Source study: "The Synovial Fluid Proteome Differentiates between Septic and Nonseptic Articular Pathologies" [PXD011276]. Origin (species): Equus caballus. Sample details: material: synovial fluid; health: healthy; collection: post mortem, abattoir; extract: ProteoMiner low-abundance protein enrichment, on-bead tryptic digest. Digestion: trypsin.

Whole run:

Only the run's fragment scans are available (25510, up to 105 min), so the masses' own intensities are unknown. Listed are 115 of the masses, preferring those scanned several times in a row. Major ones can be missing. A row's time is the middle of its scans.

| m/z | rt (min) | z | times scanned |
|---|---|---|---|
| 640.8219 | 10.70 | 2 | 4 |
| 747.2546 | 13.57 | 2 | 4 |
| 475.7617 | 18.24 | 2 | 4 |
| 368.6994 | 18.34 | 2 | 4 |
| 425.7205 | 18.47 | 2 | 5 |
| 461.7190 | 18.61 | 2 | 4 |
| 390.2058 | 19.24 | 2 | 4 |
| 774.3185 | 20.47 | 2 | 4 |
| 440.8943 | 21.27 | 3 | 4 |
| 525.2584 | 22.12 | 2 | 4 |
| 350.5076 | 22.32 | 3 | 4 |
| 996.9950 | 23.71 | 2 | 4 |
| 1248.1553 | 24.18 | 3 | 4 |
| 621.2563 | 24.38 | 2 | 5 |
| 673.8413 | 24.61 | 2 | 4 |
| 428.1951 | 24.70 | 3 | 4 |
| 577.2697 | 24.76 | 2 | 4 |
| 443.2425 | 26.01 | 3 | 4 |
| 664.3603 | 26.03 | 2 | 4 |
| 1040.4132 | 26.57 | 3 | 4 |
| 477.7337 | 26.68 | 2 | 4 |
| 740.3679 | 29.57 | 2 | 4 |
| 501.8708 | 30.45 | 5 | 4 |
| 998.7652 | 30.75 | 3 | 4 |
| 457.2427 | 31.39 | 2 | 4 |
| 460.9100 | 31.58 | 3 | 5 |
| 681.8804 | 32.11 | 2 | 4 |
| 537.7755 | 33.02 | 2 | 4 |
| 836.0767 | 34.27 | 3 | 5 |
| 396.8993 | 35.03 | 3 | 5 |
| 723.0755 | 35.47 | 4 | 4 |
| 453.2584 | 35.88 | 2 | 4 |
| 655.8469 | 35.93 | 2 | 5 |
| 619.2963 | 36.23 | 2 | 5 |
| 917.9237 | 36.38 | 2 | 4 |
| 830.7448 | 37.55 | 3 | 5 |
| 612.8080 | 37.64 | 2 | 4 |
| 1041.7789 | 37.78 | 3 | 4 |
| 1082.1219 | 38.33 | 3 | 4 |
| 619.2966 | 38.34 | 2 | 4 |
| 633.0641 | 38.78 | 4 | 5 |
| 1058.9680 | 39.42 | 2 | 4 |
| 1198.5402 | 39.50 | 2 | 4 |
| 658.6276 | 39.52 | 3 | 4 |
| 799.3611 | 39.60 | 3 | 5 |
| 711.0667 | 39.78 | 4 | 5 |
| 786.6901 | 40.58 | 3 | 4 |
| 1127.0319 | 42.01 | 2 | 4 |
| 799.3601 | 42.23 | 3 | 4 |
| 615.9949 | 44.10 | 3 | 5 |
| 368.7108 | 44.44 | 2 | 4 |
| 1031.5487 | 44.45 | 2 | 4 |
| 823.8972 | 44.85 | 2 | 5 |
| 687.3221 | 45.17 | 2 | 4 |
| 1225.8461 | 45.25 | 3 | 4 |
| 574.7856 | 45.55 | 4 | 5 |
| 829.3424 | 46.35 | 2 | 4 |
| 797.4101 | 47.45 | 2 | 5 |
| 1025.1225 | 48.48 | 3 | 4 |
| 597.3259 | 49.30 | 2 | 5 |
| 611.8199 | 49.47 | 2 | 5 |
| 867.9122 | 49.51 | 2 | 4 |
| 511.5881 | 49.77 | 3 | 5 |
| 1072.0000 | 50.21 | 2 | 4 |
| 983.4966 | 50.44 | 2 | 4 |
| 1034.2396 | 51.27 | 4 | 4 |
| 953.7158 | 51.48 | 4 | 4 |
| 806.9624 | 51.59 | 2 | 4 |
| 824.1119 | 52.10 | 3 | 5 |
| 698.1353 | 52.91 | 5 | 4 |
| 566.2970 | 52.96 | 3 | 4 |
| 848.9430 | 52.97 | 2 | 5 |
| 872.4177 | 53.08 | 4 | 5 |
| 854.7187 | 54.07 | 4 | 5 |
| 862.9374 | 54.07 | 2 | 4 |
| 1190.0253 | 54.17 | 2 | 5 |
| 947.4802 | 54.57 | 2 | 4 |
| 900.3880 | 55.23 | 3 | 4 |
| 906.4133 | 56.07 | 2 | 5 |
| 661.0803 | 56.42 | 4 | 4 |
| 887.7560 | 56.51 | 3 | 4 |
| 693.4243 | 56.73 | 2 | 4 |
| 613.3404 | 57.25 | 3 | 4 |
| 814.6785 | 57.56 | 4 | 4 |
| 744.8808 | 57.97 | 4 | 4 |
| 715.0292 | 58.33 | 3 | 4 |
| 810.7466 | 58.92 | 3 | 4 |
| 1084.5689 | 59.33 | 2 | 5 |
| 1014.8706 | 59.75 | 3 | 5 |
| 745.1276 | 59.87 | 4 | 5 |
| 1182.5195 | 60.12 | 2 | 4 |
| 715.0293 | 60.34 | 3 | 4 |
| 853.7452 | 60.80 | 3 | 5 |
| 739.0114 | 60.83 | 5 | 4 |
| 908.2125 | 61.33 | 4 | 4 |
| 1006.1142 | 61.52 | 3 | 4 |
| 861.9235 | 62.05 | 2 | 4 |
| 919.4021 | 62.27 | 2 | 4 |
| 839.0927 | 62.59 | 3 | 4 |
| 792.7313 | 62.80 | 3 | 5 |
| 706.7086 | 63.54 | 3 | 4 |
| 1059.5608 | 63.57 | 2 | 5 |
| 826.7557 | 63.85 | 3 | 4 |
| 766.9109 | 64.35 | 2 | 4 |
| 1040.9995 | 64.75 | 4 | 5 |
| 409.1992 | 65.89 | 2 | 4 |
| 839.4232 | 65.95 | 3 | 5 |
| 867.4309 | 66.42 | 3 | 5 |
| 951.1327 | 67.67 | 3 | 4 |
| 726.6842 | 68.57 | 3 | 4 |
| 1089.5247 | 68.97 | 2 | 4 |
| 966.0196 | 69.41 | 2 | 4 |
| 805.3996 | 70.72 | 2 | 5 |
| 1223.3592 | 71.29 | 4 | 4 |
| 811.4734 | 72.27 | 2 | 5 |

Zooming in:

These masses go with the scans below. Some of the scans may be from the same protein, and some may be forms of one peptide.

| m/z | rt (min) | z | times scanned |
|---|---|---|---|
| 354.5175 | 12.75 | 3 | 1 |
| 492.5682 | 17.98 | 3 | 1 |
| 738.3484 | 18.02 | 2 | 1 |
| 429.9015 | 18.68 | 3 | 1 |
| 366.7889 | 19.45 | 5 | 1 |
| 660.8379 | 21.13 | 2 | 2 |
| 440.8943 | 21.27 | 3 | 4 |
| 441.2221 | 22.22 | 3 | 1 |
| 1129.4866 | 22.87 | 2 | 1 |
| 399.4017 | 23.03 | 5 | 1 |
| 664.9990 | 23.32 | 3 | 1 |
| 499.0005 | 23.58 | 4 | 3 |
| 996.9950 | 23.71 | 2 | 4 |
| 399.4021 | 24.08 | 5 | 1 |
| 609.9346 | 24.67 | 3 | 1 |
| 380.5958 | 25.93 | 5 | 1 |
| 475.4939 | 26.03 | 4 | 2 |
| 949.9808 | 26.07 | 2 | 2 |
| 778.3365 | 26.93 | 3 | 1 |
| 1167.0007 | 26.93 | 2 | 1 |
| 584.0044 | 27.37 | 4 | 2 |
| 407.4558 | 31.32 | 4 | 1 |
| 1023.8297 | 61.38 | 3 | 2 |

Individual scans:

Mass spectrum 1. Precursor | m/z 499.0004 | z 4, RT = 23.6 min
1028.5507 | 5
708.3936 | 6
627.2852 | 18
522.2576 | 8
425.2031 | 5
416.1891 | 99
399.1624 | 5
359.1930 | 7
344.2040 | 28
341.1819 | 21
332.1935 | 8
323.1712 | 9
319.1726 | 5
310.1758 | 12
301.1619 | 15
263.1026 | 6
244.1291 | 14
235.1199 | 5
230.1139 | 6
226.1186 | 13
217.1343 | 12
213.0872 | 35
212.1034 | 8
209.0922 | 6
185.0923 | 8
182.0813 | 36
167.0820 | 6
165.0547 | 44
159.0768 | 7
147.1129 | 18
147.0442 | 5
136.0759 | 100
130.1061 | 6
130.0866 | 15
Interpretation: SGRDPNHFRPHGLPDKY (90%)
Source protein: a variant or close relative of Serum amyloid A protein (SAA1, P19857)
Fragment matches:
136.0759,imm. Y
182.0813,y1
185.0923,int DP-CO
212.1034,int PN
213.0872,int DP
235.1199,int PH
244.1291,int DK
301.1619,b3
310.1758,y2
341.1819,int PDK
399.1624,b4-NH3
416.1891,b4
425.2031,y3
522.2576,y4
627.2852,b6

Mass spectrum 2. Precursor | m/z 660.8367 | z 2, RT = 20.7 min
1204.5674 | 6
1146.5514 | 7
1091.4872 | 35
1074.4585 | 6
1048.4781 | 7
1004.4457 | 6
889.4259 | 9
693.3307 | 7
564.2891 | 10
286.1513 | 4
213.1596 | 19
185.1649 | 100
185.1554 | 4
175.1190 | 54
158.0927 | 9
Interpretation: VISDGRENFQR (90%)
Source protein: a variant or close relative of Serum amyloid A protein (SAA1, P19857)
Fragment matches:
158.0927,y1-NH3
175.1190,y1
185.1649,a2
213.1596,b2
286.1513,y2-NH3
564.2891,y4
693.3307,y5
889.4259,y7-NH3
1004.4457,y8-NH3
1091.4872,y9-NH3
1146.5514,b10
1204.5674,y10-NH3

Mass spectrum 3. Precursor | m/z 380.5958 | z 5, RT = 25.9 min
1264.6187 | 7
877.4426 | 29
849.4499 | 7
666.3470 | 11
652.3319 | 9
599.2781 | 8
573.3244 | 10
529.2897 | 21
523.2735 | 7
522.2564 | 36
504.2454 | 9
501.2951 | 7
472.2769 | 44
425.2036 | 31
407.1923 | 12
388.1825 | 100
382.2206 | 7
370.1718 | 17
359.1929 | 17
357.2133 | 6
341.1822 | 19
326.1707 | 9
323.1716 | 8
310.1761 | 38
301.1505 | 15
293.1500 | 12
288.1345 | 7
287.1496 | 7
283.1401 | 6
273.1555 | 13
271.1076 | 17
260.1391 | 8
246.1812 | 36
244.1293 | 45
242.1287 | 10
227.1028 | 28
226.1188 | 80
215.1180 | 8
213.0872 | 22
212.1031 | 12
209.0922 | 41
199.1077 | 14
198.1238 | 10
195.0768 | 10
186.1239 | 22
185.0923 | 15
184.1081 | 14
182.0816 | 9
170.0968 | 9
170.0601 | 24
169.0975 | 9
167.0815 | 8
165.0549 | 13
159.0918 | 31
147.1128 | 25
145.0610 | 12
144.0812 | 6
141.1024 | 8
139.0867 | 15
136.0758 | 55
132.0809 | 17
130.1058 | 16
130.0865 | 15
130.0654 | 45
Interpretation: SGKDPNHFRPAGLPDKY (99%)
Source protein: a variant or close relative of Serum amyloid A protein (SAA1, P19857)
Fragment matches:
136.0758,imm. Y
145.0610,b2
182.0816,y1
226.1188,int PAG
273.1555,b3
293.1500,y2-NH3
301.1505,int GKD
310.1761,y2
326.1707,int LPD
341.1822,int KDP
370.1718,b4-H2O
382.2206,int RPAG
388.1825,b4
407.1923,y3-H2O
425.2036,y3
504.2454,y4-H2O
522.2564,y4
599.2781,b6
652.3319,int PNHFR
1264.6187,b12

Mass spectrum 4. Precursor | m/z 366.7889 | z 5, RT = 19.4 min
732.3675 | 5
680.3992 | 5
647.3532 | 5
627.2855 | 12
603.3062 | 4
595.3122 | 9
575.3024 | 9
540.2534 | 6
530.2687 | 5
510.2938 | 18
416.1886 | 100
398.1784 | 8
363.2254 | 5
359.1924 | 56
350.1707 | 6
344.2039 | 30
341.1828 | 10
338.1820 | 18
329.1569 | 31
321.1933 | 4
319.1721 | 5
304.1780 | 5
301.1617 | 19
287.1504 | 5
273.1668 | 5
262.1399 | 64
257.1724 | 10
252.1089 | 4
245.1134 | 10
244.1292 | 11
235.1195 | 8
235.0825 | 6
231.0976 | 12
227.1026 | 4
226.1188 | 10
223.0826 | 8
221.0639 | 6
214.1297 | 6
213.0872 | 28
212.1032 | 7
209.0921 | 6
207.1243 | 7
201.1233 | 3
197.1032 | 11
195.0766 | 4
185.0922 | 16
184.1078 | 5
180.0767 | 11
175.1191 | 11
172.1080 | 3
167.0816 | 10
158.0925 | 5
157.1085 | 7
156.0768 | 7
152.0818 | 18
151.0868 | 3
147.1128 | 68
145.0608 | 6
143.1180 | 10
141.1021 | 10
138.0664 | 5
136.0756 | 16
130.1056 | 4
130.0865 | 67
Against scan 1, this peptide measures about 163.06 Da lighter. Recurring here: that scan's b3, b4 and b6. Moved by the same mass: scan 1's y2 to 147.1128 (y1 here), y3 to 262.1399 (y2 here), y4 to 359.1924 (y3 here).
Interpretation: SGRDPNHFRPHGLPDK (90%)
Source protein: a variant or close relative of Serum amyloid A protein (SAA1, P19857)
Fragment matches:
130.0865,y1-NH3
145.0608,b2
147.1128,y1
151.0868,b3^2
184.1078,int PN-CO
185.0922,int DP-CO
207.1243,int PH-CO
212.1032,int PN
213.0872,int DP
214.1297,int GR
235.1195,int PH
244.1292,y2-H2O
245.1134,y2-NH3
252.1089,int NH
262.1399,y2
273.1668,a3
301.1617,b3
304.1780,int FR
329.1569,int GRD
341.1828,y3-H2O
359.1924,y3
398.1784,b4-H2O
416.1886,b4
627.2855,b6

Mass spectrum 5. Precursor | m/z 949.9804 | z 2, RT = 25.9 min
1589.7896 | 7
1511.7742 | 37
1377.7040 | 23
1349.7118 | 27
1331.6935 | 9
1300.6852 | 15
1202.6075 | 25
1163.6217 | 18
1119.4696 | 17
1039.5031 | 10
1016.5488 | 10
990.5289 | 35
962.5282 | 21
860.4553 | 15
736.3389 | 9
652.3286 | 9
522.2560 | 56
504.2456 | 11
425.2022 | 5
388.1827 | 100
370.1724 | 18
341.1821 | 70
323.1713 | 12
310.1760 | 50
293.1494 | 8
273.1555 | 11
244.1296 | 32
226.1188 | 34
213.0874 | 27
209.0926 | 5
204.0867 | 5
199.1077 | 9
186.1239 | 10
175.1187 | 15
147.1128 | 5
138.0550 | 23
Same neutral mass as scan 3, at another charge and at about the same time. The peaks in common include that scan's b3, b4, y2, y3 and y4.
Interpretation: SGKDPNHFRPAGLPDKY (99%)
Source protein: a variant or close relative of Serum amyloid A protein (SAA1, P19857)
Fragment matches:
186.1239,int GK
213.0874,int DP
226.1188,int PAG
244.1296,int KD
273.1555,b3
293.1494,y2-NH3
310.1760,y2
341.1821,int KDP
370.1724,b4-H2O
388.1827,b4
425.2022,y3
504.2456,y4-H2O
522.2560,y4
652.3286,int PNHFR
736.3389,b7
860.4553,y8
1016.5488,y9
1039.5031,b9
1163.6217,y10
1300.6852,y11
1349.7118,a13
1377.7040,b13
1511.7742,y13
1589.7896,b15

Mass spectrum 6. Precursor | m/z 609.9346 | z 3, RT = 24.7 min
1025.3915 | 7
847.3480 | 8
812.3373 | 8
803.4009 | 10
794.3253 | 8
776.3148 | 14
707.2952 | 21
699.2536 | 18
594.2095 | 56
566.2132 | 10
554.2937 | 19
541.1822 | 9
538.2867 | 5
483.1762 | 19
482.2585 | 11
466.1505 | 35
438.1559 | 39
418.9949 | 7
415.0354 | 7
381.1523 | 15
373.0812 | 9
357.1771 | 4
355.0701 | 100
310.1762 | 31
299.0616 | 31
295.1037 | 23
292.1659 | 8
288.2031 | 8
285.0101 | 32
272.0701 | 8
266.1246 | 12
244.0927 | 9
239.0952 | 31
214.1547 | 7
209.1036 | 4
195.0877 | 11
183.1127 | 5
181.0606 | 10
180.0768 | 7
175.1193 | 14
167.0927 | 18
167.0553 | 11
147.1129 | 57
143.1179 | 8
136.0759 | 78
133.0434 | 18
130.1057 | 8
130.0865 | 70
Interpretation: (-17.03)-QC(+57.02)GHQISAC(+57.02)HQDIYK (99%)
Source protein: Kallikrein B1 (KLKB1, A0A9L0S4R5)
Fragment matches:
130.0865,y1-NH3
133.0434,imm. C(cam)
136.0759,imm. Y
147.1129,y1
167.0927,int GH-CO
195.0877,int GH
244.0927,int QD
266.1246,int HQ
272.0701,b2
292.1659,y2-H2O
310.1762,y2
357.1771,int QDI
381.1523,int HQD
438.1559,a4
466.1505,b4
483.1762,int C(+57.02)GHQ
538.2867,y4
541.1822,int C(+57.02)HQD
566.2132,a5
594.2095,b5
707.2952,b6
776.3148,b7-H2O
794.3253,b7
803.4009,y6
847.3480,b8-H2O
1025.3915,b9

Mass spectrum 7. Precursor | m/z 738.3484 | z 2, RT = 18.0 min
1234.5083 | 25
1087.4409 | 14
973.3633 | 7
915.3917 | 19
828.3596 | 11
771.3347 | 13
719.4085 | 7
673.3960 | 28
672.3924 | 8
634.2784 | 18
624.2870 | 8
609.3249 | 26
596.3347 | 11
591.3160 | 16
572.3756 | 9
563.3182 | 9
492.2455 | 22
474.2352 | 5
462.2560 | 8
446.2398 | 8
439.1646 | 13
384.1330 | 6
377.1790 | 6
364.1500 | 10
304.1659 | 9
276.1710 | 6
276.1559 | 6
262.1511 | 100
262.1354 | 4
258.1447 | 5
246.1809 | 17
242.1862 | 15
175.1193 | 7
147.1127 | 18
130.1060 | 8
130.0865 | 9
Interpretation: LKFGDSGHGAEDSR (99%)
Source protein: a variant or close relative of Serum amyloid A protein (SAA1, P19857)
Fragment matches:
175.1193,y1
242.1862,b2
262.1511,y2
276.1710,int KF
377.1790,y3
634.2784,y6
771.3347,y7
828.3596,y8
915.3917,y9
1087.4409,y11
1234.5083,y12

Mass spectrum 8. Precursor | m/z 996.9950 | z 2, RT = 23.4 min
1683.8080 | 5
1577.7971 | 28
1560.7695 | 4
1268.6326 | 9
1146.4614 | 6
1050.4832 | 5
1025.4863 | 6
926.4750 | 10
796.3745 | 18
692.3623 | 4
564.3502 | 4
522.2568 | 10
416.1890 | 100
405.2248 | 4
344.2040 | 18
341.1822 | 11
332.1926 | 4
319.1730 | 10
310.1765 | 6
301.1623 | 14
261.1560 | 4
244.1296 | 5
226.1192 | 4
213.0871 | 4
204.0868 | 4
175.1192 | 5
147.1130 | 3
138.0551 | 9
The same neutral mass as scan 1, in a different charge state and at about the same time. The peaks in common include scan 1's b3, b4, y2 and y4.
Interpretation: SGRDPNHFRPHGLPDKY (90%)
Source protein: a variant or close relative of Serum amyloid A protein (SAA1, P19857)
Fragment matches:
213.0871,int DP
244.1296,int DK
301.1623,b3
310.1765,y2
341.1822,int PDK
405.2248,int PHGL
416.1890,b4
522.2568,y4
692.3623,y6
926.4750,y8
1050.4832,b9-NH3
1560.7695,y13-NH3
1577.7971,y13
1683.8080,b15

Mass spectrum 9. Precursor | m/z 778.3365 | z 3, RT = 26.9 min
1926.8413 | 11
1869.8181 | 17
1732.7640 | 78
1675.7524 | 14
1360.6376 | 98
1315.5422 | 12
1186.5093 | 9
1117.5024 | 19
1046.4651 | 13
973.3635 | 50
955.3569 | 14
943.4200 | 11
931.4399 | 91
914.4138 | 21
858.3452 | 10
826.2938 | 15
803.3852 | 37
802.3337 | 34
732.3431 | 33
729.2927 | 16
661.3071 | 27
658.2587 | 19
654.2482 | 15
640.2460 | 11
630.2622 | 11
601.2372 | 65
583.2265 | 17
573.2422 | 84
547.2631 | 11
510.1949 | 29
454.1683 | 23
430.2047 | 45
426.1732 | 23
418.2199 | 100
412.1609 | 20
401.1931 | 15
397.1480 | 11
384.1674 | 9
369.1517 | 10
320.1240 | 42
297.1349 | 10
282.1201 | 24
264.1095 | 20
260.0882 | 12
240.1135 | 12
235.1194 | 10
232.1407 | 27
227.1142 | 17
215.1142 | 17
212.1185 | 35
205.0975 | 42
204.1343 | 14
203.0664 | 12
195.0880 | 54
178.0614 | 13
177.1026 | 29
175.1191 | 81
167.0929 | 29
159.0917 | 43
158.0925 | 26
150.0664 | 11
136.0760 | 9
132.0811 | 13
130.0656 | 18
Interpretation: FGDSGHGAEDSRADQAANEWGR (99%)
Source protein: a variant or close relative of Serum amyloid A protein (SAA1, P19857)
Fragment matches:
158.0925,y1-NH3
159.0917,imm. W
167.0929,int GH-CO
175.1191,y1
177.1026,a2
195.0880,int GH
203.0664,int DS
205.0975,b2
215.1142,y2-NH3
232.1407,y2
260.0882,int GDS
264.1095,int SGH-H2O
282.1201,int SGH
320.1240,b3
397.1480,int DSGH
401.1931,y3-NH3
418.2199,y3
430.2047,int DSRA
547.2631,y4
573.2422,a6
583.2265,b6-H2O
601.2372,b6
630.2622,a7
640.2460,b7-H2O
658.2587,b7
661.3071,y5
729.2927,b8
732.3431,y6
803.3852,y7
858.3452,b9
914.4138,y8-NH3
931.4399,y8
955.3569,b10-H2O
973.3635,b10
1046.4651,y9
1117.5024,y10
1360.6376,y12
1675.7524,y15
1732.7640,y16
1869.8181,y17
1926.8413,y18

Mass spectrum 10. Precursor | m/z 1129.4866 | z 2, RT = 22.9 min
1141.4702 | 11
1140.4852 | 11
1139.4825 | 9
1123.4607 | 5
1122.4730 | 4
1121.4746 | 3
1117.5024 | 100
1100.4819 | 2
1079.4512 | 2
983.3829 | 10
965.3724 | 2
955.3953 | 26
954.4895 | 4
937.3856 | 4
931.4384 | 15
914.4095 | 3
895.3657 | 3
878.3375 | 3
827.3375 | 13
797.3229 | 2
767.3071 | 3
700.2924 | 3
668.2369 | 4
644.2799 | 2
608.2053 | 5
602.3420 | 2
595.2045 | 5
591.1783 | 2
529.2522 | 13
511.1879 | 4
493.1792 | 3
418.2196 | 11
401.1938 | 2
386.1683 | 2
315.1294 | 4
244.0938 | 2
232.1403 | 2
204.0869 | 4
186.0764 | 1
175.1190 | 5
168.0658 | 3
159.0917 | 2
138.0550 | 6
Interpretation: unidentified

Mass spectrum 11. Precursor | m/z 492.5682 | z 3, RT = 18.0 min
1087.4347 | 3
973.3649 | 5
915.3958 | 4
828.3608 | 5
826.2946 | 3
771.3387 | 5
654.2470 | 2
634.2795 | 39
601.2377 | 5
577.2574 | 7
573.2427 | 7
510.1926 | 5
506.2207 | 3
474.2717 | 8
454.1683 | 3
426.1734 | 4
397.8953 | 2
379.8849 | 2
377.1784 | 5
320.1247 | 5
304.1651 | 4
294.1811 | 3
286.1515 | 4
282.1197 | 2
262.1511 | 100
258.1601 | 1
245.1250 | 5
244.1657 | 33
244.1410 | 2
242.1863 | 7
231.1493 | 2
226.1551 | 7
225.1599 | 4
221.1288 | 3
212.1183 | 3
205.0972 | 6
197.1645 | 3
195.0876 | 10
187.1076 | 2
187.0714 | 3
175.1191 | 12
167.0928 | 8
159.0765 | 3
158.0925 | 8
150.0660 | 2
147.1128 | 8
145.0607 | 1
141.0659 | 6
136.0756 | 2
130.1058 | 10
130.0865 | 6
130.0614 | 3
Same neutral mass as scan 7, in a different charge state and at about the same time. The peaks in common include scan 7's y1, y2, y3, y6, y7, y8, y9 and y11.
Interpretation: LKFGDSGHGAEDSR (99%)
Source protein: a variant or close relative of Serum amyloid A protein (SAA1, P19857)
Fragment matches:
145.0607,int SG
158.0925,y1-NH3
167.0928,int GH-CO
175.1191,y1
195.0876,int GH
205.0972,int FG
225.1599,b2-NH3
242.1863,b2
244.1410,y2-H2O
245.1250,y2-NH3
262.1511,y2
282.1197,int SGH
320.1247,int FGD
377.1784,y3
506.2207,y4
577.2574,y5
634.2795,y6
771.3387,y7
828.3608,y8
915.3958,y9
1087.4347,y11

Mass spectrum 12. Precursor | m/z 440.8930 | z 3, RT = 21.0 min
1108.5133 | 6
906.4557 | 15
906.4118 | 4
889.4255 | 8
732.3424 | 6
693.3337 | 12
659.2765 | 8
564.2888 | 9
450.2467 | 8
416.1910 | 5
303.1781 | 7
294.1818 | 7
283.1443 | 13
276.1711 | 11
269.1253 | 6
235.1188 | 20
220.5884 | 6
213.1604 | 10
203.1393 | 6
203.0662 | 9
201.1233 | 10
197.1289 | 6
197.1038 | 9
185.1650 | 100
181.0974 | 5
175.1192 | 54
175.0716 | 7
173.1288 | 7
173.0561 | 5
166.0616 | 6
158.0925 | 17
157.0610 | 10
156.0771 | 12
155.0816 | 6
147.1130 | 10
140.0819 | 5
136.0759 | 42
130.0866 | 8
The same neutral mass as scan 2, at another charge and at about the same time. Recurring here: that scan's b2, y1, y4 and y5.
Interpretation: VISDGRENFQR (99%)
Source protein: a variant or close relative of Serum amyloid A protein (SAA1, P19857)
Fragment matches:
158.0925,y1-NH3
173.0561,int DG
173.1288,int IS-CO
175.0716,int SD-CO
175.1192,y1
185.1650,a2
201.1233,int IS
203.0662,int SD
213.1604,b2
303.1781,y2
416.1910,int SDGR
450.2467,y3
564.2888,y4
693.3337,y5
889.4255,y7-NH3
906.4557,y7
1108.5133,y9

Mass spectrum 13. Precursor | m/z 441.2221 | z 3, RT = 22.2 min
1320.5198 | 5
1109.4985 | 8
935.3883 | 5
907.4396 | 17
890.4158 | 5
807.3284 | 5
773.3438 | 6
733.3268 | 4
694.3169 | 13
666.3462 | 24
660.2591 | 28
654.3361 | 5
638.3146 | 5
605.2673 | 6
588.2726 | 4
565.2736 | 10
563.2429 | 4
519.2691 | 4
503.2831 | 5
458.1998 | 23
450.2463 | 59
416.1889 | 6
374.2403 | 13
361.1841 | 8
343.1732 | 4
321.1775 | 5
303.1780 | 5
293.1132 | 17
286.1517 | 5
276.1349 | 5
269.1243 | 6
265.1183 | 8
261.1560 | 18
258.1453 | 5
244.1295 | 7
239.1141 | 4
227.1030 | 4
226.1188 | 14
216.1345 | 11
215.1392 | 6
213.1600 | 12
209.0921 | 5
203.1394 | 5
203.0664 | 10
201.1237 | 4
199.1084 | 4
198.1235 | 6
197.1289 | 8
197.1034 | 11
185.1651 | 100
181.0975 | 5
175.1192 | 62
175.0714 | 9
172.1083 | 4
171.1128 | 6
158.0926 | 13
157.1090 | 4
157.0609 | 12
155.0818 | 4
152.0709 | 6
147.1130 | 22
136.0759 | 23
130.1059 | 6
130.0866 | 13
Against scan 2, the neutral mass is about 0.99 Da heavier. The peaks in common include that scan's b2 and y1. Moved by the same mass: scan 2's y4 to 565.2736, y5 to 694.3169.
Interpretation: VISDGREN(+0.98)FQR (99%)
Source protein: a variant or close relative of Serum amyloid A protein (SAA1, P19857)
Fragment matches:
157.1090,y1-H2O
158.0926,y1-NH3
175.0714,int SD-CO
175.1192,y1
185.1651,a2
201.1237,int IS
203.0664,int SD
213.1600,b2
276.1349,int FQ
286.1517,y2-NH3
303.1780,y2
343.1732,int GRE
416.1889,int SDGR
450.2463,y3
458.1998,int DGRE
565.2736,y4
694.3169,y5
890.4158,y7-NH3
907.4396,y7
1109.4985,y9

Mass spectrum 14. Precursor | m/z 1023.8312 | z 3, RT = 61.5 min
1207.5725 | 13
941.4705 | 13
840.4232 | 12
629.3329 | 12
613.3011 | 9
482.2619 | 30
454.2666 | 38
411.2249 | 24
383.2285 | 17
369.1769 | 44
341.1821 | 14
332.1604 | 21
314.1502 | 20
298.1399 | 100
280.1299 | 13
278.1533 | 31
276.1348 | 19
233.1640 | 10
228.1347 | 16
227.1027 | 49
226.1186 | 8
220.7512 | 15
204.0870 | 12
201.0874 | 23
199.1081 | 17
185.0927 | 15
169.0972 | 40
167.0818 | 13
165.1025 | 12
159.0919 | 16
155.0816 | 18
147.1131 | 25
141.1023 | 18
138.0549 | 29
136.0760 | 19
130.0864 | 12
Interpretation: APEALFQPSFLGMESSGIHETTFNSIMK (90%)
Source protein: a variant or close relative of Actin, cytoplasmic 1 (ACTB, P60708)
Fragment matches:
130.0864,y1-NH3
141.1023,a2
147.1131,y1
167.0818,int PS-H2O
169.0972,b2
185.0927,int PS
199.1081,int PE-CO
201.0874,int EA
226.1186,int QP
227.1027,int PE
276.1348,int FQ
278.1533,y2
280.1299,b3-H2O
298.1399,b3
314.1502,int PSF-H2O
332.1604,int PSF
341.1821,a4
369.1769,b4
411.2249,int PEAL
454.2666,a5
482.2619,b5
629.3329,b6
840.4232,y7
941.4705,b9
1207.5725,y10

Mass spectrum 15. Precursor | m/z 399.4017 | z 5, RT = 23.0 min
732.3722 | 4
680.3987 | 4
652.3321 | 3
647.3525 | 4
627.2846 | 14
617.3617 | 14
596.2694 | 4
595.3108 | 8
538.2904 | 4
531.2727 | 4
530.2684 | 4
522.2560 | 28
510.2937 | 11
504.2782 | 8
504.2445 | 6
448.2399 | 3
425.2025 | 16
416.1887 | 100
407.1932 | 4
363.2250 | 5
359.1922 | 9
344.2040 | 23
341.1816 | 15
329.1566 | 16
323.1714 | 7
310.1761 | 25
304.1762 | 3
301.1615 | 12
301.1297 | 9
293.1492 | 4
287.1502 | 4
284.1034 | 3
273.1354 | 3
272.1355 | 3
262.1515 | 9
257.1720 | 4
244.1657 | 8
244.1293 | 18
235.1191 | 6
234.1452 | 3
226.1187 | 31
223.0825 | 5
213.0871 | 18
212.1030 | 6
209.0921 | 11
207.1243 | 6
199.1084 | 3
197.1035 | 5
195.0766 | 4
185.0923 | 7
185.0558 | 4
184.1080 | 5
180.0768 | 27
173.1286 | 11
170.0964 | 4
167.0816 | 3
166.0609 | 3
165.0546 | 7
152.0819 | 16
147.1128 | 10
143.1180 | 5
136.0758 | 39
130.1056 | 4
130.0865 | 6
The same neutral mass as scan 1, in a different charge state. The peaks in common include scan 1's b3, b4, b6, y2, y3 and y4.
Interpretation: SGRDPNHFRPHGLPDKY (90%)
Source protein: a variant or close relative of Serum amyloid A protein (SAA1, P19857)
Fragment matches:
136.0758,imm. Y
293.1492,y2-NH3
301.1615,b3
310.1761,y2
329.1566,int GRD
341.1816,int PDK
407.1932,y3-H2O
416.1887,b4
425.2025,y3
448.2399,int RPHG
504.2445,y4-H2O
522.2560,y4
538.2904,int HFRP
627.2846,b6
652.3321,int PNHFR

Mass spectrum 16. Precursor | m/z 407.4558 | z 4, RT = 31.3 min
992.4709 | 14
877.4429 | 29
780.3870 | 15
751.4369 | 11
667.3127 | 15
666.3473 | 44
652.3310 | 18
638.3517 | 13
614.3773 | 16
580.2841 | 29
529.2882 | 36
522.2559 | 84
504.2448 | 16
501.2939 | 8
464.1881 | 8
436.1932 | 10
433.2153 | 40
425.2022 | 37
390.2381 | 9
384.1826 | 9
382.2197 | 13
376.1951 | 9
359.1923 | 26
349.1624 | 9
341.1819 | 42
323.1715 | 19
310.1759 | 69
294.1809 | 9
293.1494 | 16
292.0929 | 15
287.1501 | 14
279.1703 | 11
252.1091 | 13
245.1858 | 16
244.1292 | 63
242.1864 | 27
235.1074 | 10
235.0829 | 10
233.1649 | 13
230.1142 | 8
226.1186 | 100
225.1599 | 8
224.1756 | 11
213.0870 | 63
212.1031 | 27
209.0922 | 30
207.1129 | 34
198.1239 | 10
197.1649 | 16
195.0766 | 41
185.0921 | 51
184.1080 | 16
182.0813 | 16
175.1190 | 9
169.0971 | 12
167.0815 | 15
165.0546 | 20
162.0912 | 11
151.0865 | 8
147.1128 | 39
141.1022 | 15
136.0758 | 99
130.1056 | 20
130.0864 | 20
Against scan 3, this peptide measures about 272.15 Da lighter. Shared peaks include scan 3's y1, y2, y3 and y4. Shifted by that mass: scan 3's b12 to 992.4709 (b9 here).
Interpretation: DPNHFRPAGLPDKY (99%)
Source protein: a variant or close relative of Serum amyloid A protein (SAA1, P19857)
Fragment matches:
136.0758,imm. Y
182.0813,y1
185.0921,a2
195.0766,b2-H2O
213.0870,b2
226.1186,int PAG
293.1494,y2-NH3
310.1759,y2
341.1819,int PDK
349.1624,int PNH
382.2197,int RPAG
384.1826,b6^2
425.2022,y3
436.1932,a4
464.1881,b4
504.2448,y4-H2O
522.2559,y4
652.3310,int PNHFR
992.4709,b9

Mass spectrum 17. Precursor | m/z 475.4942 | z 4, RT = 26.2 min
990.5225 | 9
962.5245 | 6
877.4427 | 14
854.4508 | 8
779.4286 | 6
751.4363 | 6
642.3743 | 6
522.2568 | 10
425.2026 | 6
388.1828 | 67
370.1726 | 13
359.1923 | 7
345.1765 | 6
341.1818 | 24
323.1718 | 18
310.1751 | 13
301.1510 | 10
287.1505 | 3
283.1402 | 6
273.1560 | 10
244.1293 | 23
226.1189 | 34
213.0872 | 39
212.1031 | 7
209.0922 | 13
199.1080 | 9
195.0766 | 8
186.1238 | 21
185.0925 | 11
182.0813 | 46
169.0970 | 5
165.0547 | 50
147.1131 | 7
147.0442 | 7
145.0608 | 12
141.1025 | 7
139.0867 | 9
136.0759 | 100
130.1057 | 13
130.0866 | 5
The same neutral mass as scan 5, in a different charge state and at about the same time. The peaks in common include scan 5's b3, b4, y2, y3 and y4.
Interpretation: SGKDPNHFRPAGLPDKY (90%)
Source protein: a variant or close relative of Serum amyloid A protein (SAA1, P19857)
Fragment matches:
136.0759,imm. Y
141.1025,int PA-CO
145.0608,b2
169.0970,int PA
182.0813,y1
185.0925,int DP-CO
186.1238,int GK
212.1031,int PN
213.0872,int DP
226.1189,int PAG
244.1293,int KD
273.1560,b3
301.1510,int GKD
310.1751,y2
341.1818,int KDP
370.1726,b4-H2O
388.1828,b4
425.2026,y3
522.2568,y4

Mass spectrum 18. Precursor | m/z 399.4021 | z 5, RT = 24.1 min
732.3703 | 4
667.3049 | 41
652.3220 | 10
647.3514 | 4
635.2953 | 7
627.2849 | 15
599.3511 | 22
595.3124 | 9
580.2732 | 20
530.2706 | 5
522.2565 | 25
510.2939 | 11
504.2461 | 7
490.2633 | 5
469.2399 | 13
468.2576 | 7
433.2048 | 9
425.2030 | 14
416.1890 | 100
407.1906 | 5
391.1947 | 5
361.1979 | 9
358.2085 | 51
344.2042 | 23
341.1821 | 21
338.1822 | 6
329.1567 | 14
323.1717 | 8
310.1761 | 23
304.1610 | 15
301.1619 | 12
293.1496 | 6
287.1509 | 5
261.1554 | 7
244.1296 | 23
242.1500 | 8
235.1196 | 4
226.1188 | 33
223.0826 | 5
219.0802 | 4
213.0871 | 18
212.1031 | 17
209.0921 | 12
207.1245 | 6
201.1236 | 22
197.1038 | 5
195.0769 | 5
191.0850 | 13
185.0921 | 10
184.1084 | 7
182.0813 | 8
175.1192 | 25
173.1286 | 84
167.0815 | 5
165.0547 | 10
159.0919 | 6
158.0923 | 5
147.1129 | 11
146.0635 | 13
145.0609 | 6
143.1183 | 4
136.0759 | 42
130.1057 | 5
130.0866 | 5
Same neutral mass as scan 8, at another charge. The peaks in common include scan 8's b3, b4, y2 and y4.
Interpretation: SGRDPNHFRPHGLPDKY (99%)
Source protein: a variant or close relative of Serum amyloid A protein (SAA1, P19857)
Fragment matches:
136.0759,imm. Y
145.0609,b2
182.0813,y1
293.1496,y2-NH3
301.1619,b3
310.1761,y2
329.1567,int GRD
341.1821,int PDK
407.1906,y3-H2O
416.1890,b4
425.2030,y3
504.2461,y4-H2O
522.2565,y4
627.2849,b6

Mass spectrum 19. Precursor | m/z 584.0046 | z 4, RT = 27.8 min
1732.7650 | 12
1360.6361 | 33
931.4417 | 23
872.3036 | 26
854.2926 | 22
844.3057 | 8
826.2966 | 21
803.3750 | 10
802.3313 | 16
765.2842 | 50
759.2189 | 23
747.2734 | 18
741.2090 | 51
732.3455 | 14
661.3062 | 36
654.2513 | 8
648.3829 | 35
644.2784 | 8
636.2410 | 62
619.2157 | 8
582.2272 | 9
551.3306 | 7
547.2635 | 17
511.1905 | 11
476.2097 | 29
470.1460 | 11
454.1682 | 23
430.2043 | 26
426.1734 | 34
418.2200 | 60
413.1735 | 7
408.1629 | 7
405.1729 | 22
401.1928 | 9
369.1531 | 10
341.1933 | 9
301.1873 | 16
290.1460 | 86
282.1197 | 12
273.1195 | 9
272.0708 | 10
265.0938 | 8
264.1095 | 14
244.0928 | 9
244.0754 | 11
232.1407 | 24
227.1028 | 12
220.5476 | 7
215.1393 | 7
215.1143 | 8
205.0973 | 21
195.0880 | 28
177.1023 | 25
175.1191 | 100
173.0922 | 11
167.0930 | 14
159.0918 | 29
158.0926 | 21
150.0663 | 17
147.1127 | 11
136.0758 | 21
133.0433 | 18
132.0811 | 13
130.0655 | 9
The same neutral mass as scan 9, in a different charge state. Shared peaks include that scan's y3, y4, y5, y6, y7, y8, y12 and y16.
Interpretation: FGDSGHGAEDSRADQAANEWGR (99%)
Source protein: a variant or close relative of Serum amyloid A protein (SAA1, P19857)
Fragment matches:
158.0926,y1-NH3
159.0918,imm. W
175.1191,y1
177.1023,a2
205.0973,b2
215.1143,y2-NH3
232.1407,y2
264.1095,int SGH-H2O
282.1197,int SGH
401.1928,y3-NH3
418.2200,y3
430.2043,int DSRA
547.2635,y4
644.2784,b13^2
661.3062,y5
732.3455,y6
803.3750,y7
931.4417,y8
1360.6361,y12
1732.7650,y16
Probable second peptide in the scan: EC(+57.02)C(+57.02)HGDLLEC(+57.02)ADDR, 3+, precursor 583.89. Ions: y2 290.1460, y3 405.1729, y4 476.2097, y5 636.2410, b6 759.2189, y6 765.2842, b7 872.3036

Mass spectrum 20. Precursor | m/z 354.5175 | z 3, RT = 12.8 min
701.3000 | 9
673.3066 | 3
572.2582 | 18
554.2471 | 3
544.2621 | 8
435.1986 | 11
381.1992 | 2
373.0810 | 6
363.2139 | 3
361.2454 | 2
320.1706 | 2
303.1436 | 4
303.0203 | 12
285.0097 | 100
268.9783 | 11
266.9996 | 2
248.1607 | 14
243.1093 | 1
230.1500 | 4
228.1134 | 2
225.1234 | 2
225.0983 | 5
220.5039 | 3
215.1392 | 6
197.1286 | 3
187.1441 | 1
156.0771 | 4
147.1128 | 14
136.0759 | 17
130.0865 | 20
Interpretation: YRDHEITK (99%)
Source protein: Kallikrein B1 (KLKB1, A0A9L0S4R5)
Fragment matches:
130.0865,y1-NH3
136.0759,imm. Y
147.1128,y1
187.1441,int IT-CO
197.1286,int IT-H2O
215.1392,int IT
230.1500,y2-H2O
248.1607,y2
303.1436,b2-NH3
320.1706,b2
361.2454,y3
435.1986,b3
544.2621,a4
554.2471,b4-H2O
572.2582,b4
673.3066,a5
701.3000,b5

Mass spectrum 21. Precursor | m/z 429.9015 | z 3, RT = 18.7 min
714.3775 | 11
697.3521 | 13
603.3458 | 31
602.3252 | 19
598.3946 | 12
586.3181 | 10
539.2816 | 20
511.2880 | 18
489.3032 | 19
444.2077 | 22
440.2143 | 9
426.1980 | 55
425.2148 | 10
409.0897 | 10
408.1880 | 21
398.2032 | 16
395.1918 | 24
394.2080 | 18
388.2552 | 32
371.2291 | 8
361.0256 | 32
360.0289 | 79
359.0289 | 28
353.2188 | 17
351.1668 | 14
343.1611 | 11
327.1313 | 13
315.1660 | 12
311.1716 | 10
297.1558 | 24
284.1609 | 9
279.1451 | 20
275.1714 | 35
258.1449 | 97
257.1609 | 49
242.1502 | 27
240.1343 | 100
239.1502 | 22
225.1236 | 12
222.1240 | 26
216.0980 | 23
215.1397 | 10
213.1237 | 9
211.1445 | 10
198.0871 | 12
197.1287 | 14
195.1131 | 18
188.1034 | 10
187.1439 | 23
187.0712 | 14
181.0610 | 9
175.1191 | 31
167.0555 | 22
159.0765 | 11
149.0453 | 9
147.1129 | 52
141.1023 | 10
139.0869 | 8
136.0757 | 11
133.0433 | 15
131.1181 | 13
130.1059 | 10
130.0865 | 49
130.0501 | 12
Interpretation: EKGEIQNTLQK (99%)
Source protein: Kallikrein B1 (KLKB1, A0A9L0S4R5)
Fragment matches:
130.0865,y1-NH3
147.1129,y1
159.0765,int GE-CO
187.0712,int GE
187.1439,int TL-CO
188.1034,int NT-CO
197.1287,int TL-H2O
198.0871,int NT-H2O
215.1397,int TL
216.0980,int NT
240.1343,b2-H2O
242.1502,int IQ
257.1609,y2-H2O
258.1449,b2
275.1714,y2
297.1558,b3-H2O
315.1660,b3
371.2291,y3-NH3
388.2552,y3
426.1980,b4-H2O
444.2077,b4
489.3032,y4
539.2816,b5-H2O
586.3181,y5-NH3
603.3458,y5
714.3775,y6-NH3

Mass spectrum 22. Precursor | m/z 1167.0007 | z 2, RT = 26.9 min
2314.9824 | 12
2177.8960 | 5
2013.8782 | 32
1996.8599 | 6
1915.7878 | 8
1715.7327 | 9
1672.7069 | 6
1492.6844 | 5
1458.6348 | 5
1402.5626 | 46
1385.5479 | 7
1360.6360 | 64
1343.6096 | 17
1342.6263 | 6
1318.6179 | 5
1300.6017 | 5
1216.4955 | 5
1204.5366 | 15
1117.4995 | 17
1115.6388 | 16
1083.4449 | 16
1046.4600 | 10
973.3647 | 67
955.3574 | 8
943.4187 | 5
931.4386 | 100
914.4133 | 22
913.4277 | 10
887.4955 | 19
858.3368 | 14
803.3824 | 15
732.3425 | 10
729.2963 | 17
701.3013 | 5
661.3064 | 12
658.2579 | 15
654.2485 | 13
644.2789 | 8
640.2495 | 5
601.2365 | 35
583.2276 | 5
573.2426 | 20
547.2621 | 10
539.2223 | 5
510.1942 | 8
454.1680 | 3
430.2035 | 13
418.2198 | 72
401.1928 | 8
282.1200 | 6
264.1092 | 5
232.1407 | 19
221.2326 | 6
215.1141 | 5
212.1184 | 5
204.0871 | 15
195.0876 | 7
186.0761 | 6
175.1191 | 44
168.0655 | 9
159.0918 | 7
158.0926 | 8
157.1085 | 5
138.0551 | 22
Same neutral mass as scan 9, in a different charge state and at about the same time. Shared peaks include that scan's y4, y5, y6, y7, y8, y9, y10 and y12.
Interpretation: FGDSGHGAEDSRADQAANEWGR (99%)
Source protein: a variant or close relative of Serum amyloid A protein (SAA1, P19857)
Fragment matches:
157.1085,y1-H2O
158.0926,y1-NH3
159.0918,imm. W
175.1191,y1
195.0876,int GH
215.1141,y2-NH3
232.1407,y2
264.1092,int SGH-H2O
282.1200,int SGH
401.1928,y3-NH3
418.2198,y3
430.2035,int DSRA
547.2621,y4
573.2426,a6
583.2276,b6-H2O
601.2365,b6
640.2495,b7-H2O
658.2579,b7
661.3064,y5
701.3013,a8
729.2963,b8
732.3425,y6
803.3824,y7
858.3368,b9
913.4277,y8-H2O
914.4133,y8-NH3
931.4386,y8
955.3574,b10-H2O
973.3647,b10
1046.4600,y9
1117.4995,y10
1216.4955,b12
1342.6263,y12-H2O
1343.6096,y12-NH3
1360.6360,y12
1385.5479,b14-NH3
1402.5626,b14
1458.6348,y13-NH3
1672.7069,b17
1715.7327,y16-NH3
1915.7878,b19
1996.8599,y19-NH3
2013.8782,y19

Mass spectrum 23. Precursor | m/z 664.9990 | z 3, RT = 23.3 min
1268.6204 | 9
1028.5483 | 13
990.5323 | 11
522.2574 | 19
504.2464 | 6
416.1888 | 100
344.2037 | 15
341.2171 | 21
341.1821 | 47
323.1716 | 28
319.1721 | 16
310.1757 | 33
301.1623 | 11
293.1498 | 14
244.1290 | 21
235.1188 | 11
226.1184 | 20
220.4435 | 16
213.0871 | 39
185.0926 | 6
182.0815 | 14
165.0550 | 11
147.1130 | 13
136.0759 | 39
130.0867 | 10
The same neutral mass as scan 8, in a different charge state and at about the same time. Recurring here: scan 8's b3, b4, y2 and y4.
Interpretation: SGRDPNHFRPHGLPDKY (90%)
Source protein: a variant or close relative of Serum amyloid A protein (SAA1, P19857)
Fragment matches:
136.0759,imm. Y
182.0815,y1
185.0926,int DP-CO
213.0871,int DP
235.1188,int PH
244.1290,int DK
293.1498,y2-NH3
301.1623,b3
310.1757,y2
341.1821,int PDK
416.1888,b4
504.2464,y4-H2O
522.2574,y4

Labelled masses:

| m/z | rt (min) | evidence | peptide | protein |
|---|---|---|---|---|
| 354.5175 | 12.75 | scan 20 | YRDHEITK | KLKB1 |
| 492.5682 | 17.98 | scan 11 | LKFGDSGHGAEDSR | a variant or close relative of SAA1 |
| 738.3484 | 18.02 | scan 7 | LKFGDSGHGAEDSR | a variant or close relative of SAA1 |
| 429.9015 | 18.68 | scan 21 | EKGEIQNTLQK | KLKB1 |
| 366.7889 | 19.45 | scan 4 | SGRDPNHFRPHGLPDK | a variant or close relative of SAA1 |
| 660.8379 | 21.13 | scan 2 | VISDGRENFQR | a variant or close relative of SAA1 |
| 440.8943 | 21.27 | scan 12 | VISDGRENFQR | a variant or close relative of SAA1 |
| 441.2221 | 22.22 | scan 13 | VISDGREN(+0.98)FQR | a variant or close relative of SAA1 |
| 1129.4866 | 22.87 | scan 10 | unassigned | - |
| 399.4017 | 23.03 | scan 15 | SGRDPNHFRPHGLPDKY | a variant or close relative of SAA1 |
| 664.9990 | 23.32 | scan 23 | SGRDPNHFRPHGLPDKY | a variant or close relative of SAA1 |
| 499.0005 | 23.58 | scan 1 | SGRDPNHFRPHGLPDKY | a variant or close relative of SAA1 |
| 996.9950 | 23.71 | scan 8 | SGRDPNHFRPHGLPDKY | a variant or close relative of SAA1 |
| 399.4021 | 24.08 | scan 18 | SGRDPNHFRPHGLPDKY | a variant or close relative of SAA1 |
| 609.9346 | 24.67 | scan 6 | (-17.03)-QC(+57.02)GHQISAC(+57.02)HQDIYK | KLKB1 |
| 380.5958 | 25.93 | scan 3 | SGKDPNHFRPAGLPDKY | a variant or close relative of SAA1 |
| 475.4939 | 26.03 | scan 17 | SGKDPNHFRPAGLPDKY | a variant or close relative of SAA1 |
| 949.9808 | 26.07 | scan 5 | SGKDPNHFRPAGLPDKY | a variant or close relative of SAA1 |
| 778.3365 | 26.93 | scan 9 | FGDSGHGAEDSRADQAANEWGR | a variant or close relative of SAA1 |
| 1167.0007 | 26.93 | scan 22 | FGDSGHGAEDSRADQAANEWGR | a variant or close relative of SAA1 |
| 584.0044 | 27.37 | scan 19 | FGDSGHGAEDSRADQAANEWGR | a variant or close relative of SAA1 |
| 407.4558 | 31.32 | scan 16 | DPNHFRPAGLPDKY | a variant or close relative of SAA1 |
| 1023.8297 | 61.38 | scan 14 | APEALFQPSFLGMESSGIHETTFNSIMK | a variant or close relative of ACTB |

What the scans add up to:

- Scans 1, 2, 3, 4, 5, 7, 8, 9, 11, 12, 13, 15, 16, 17, 18, 19, 22 and 23: 7 peptides of Serum amyloid A protein (SAA1, P19857) or of its close relatives.
- Scans 6, 20 and 21: 3 peptides of Kallikrein B1 (KLKB1, A0A9L0S4R5). These scans cover residues 103-117, 527-537 and 552-559 of its 637 residues.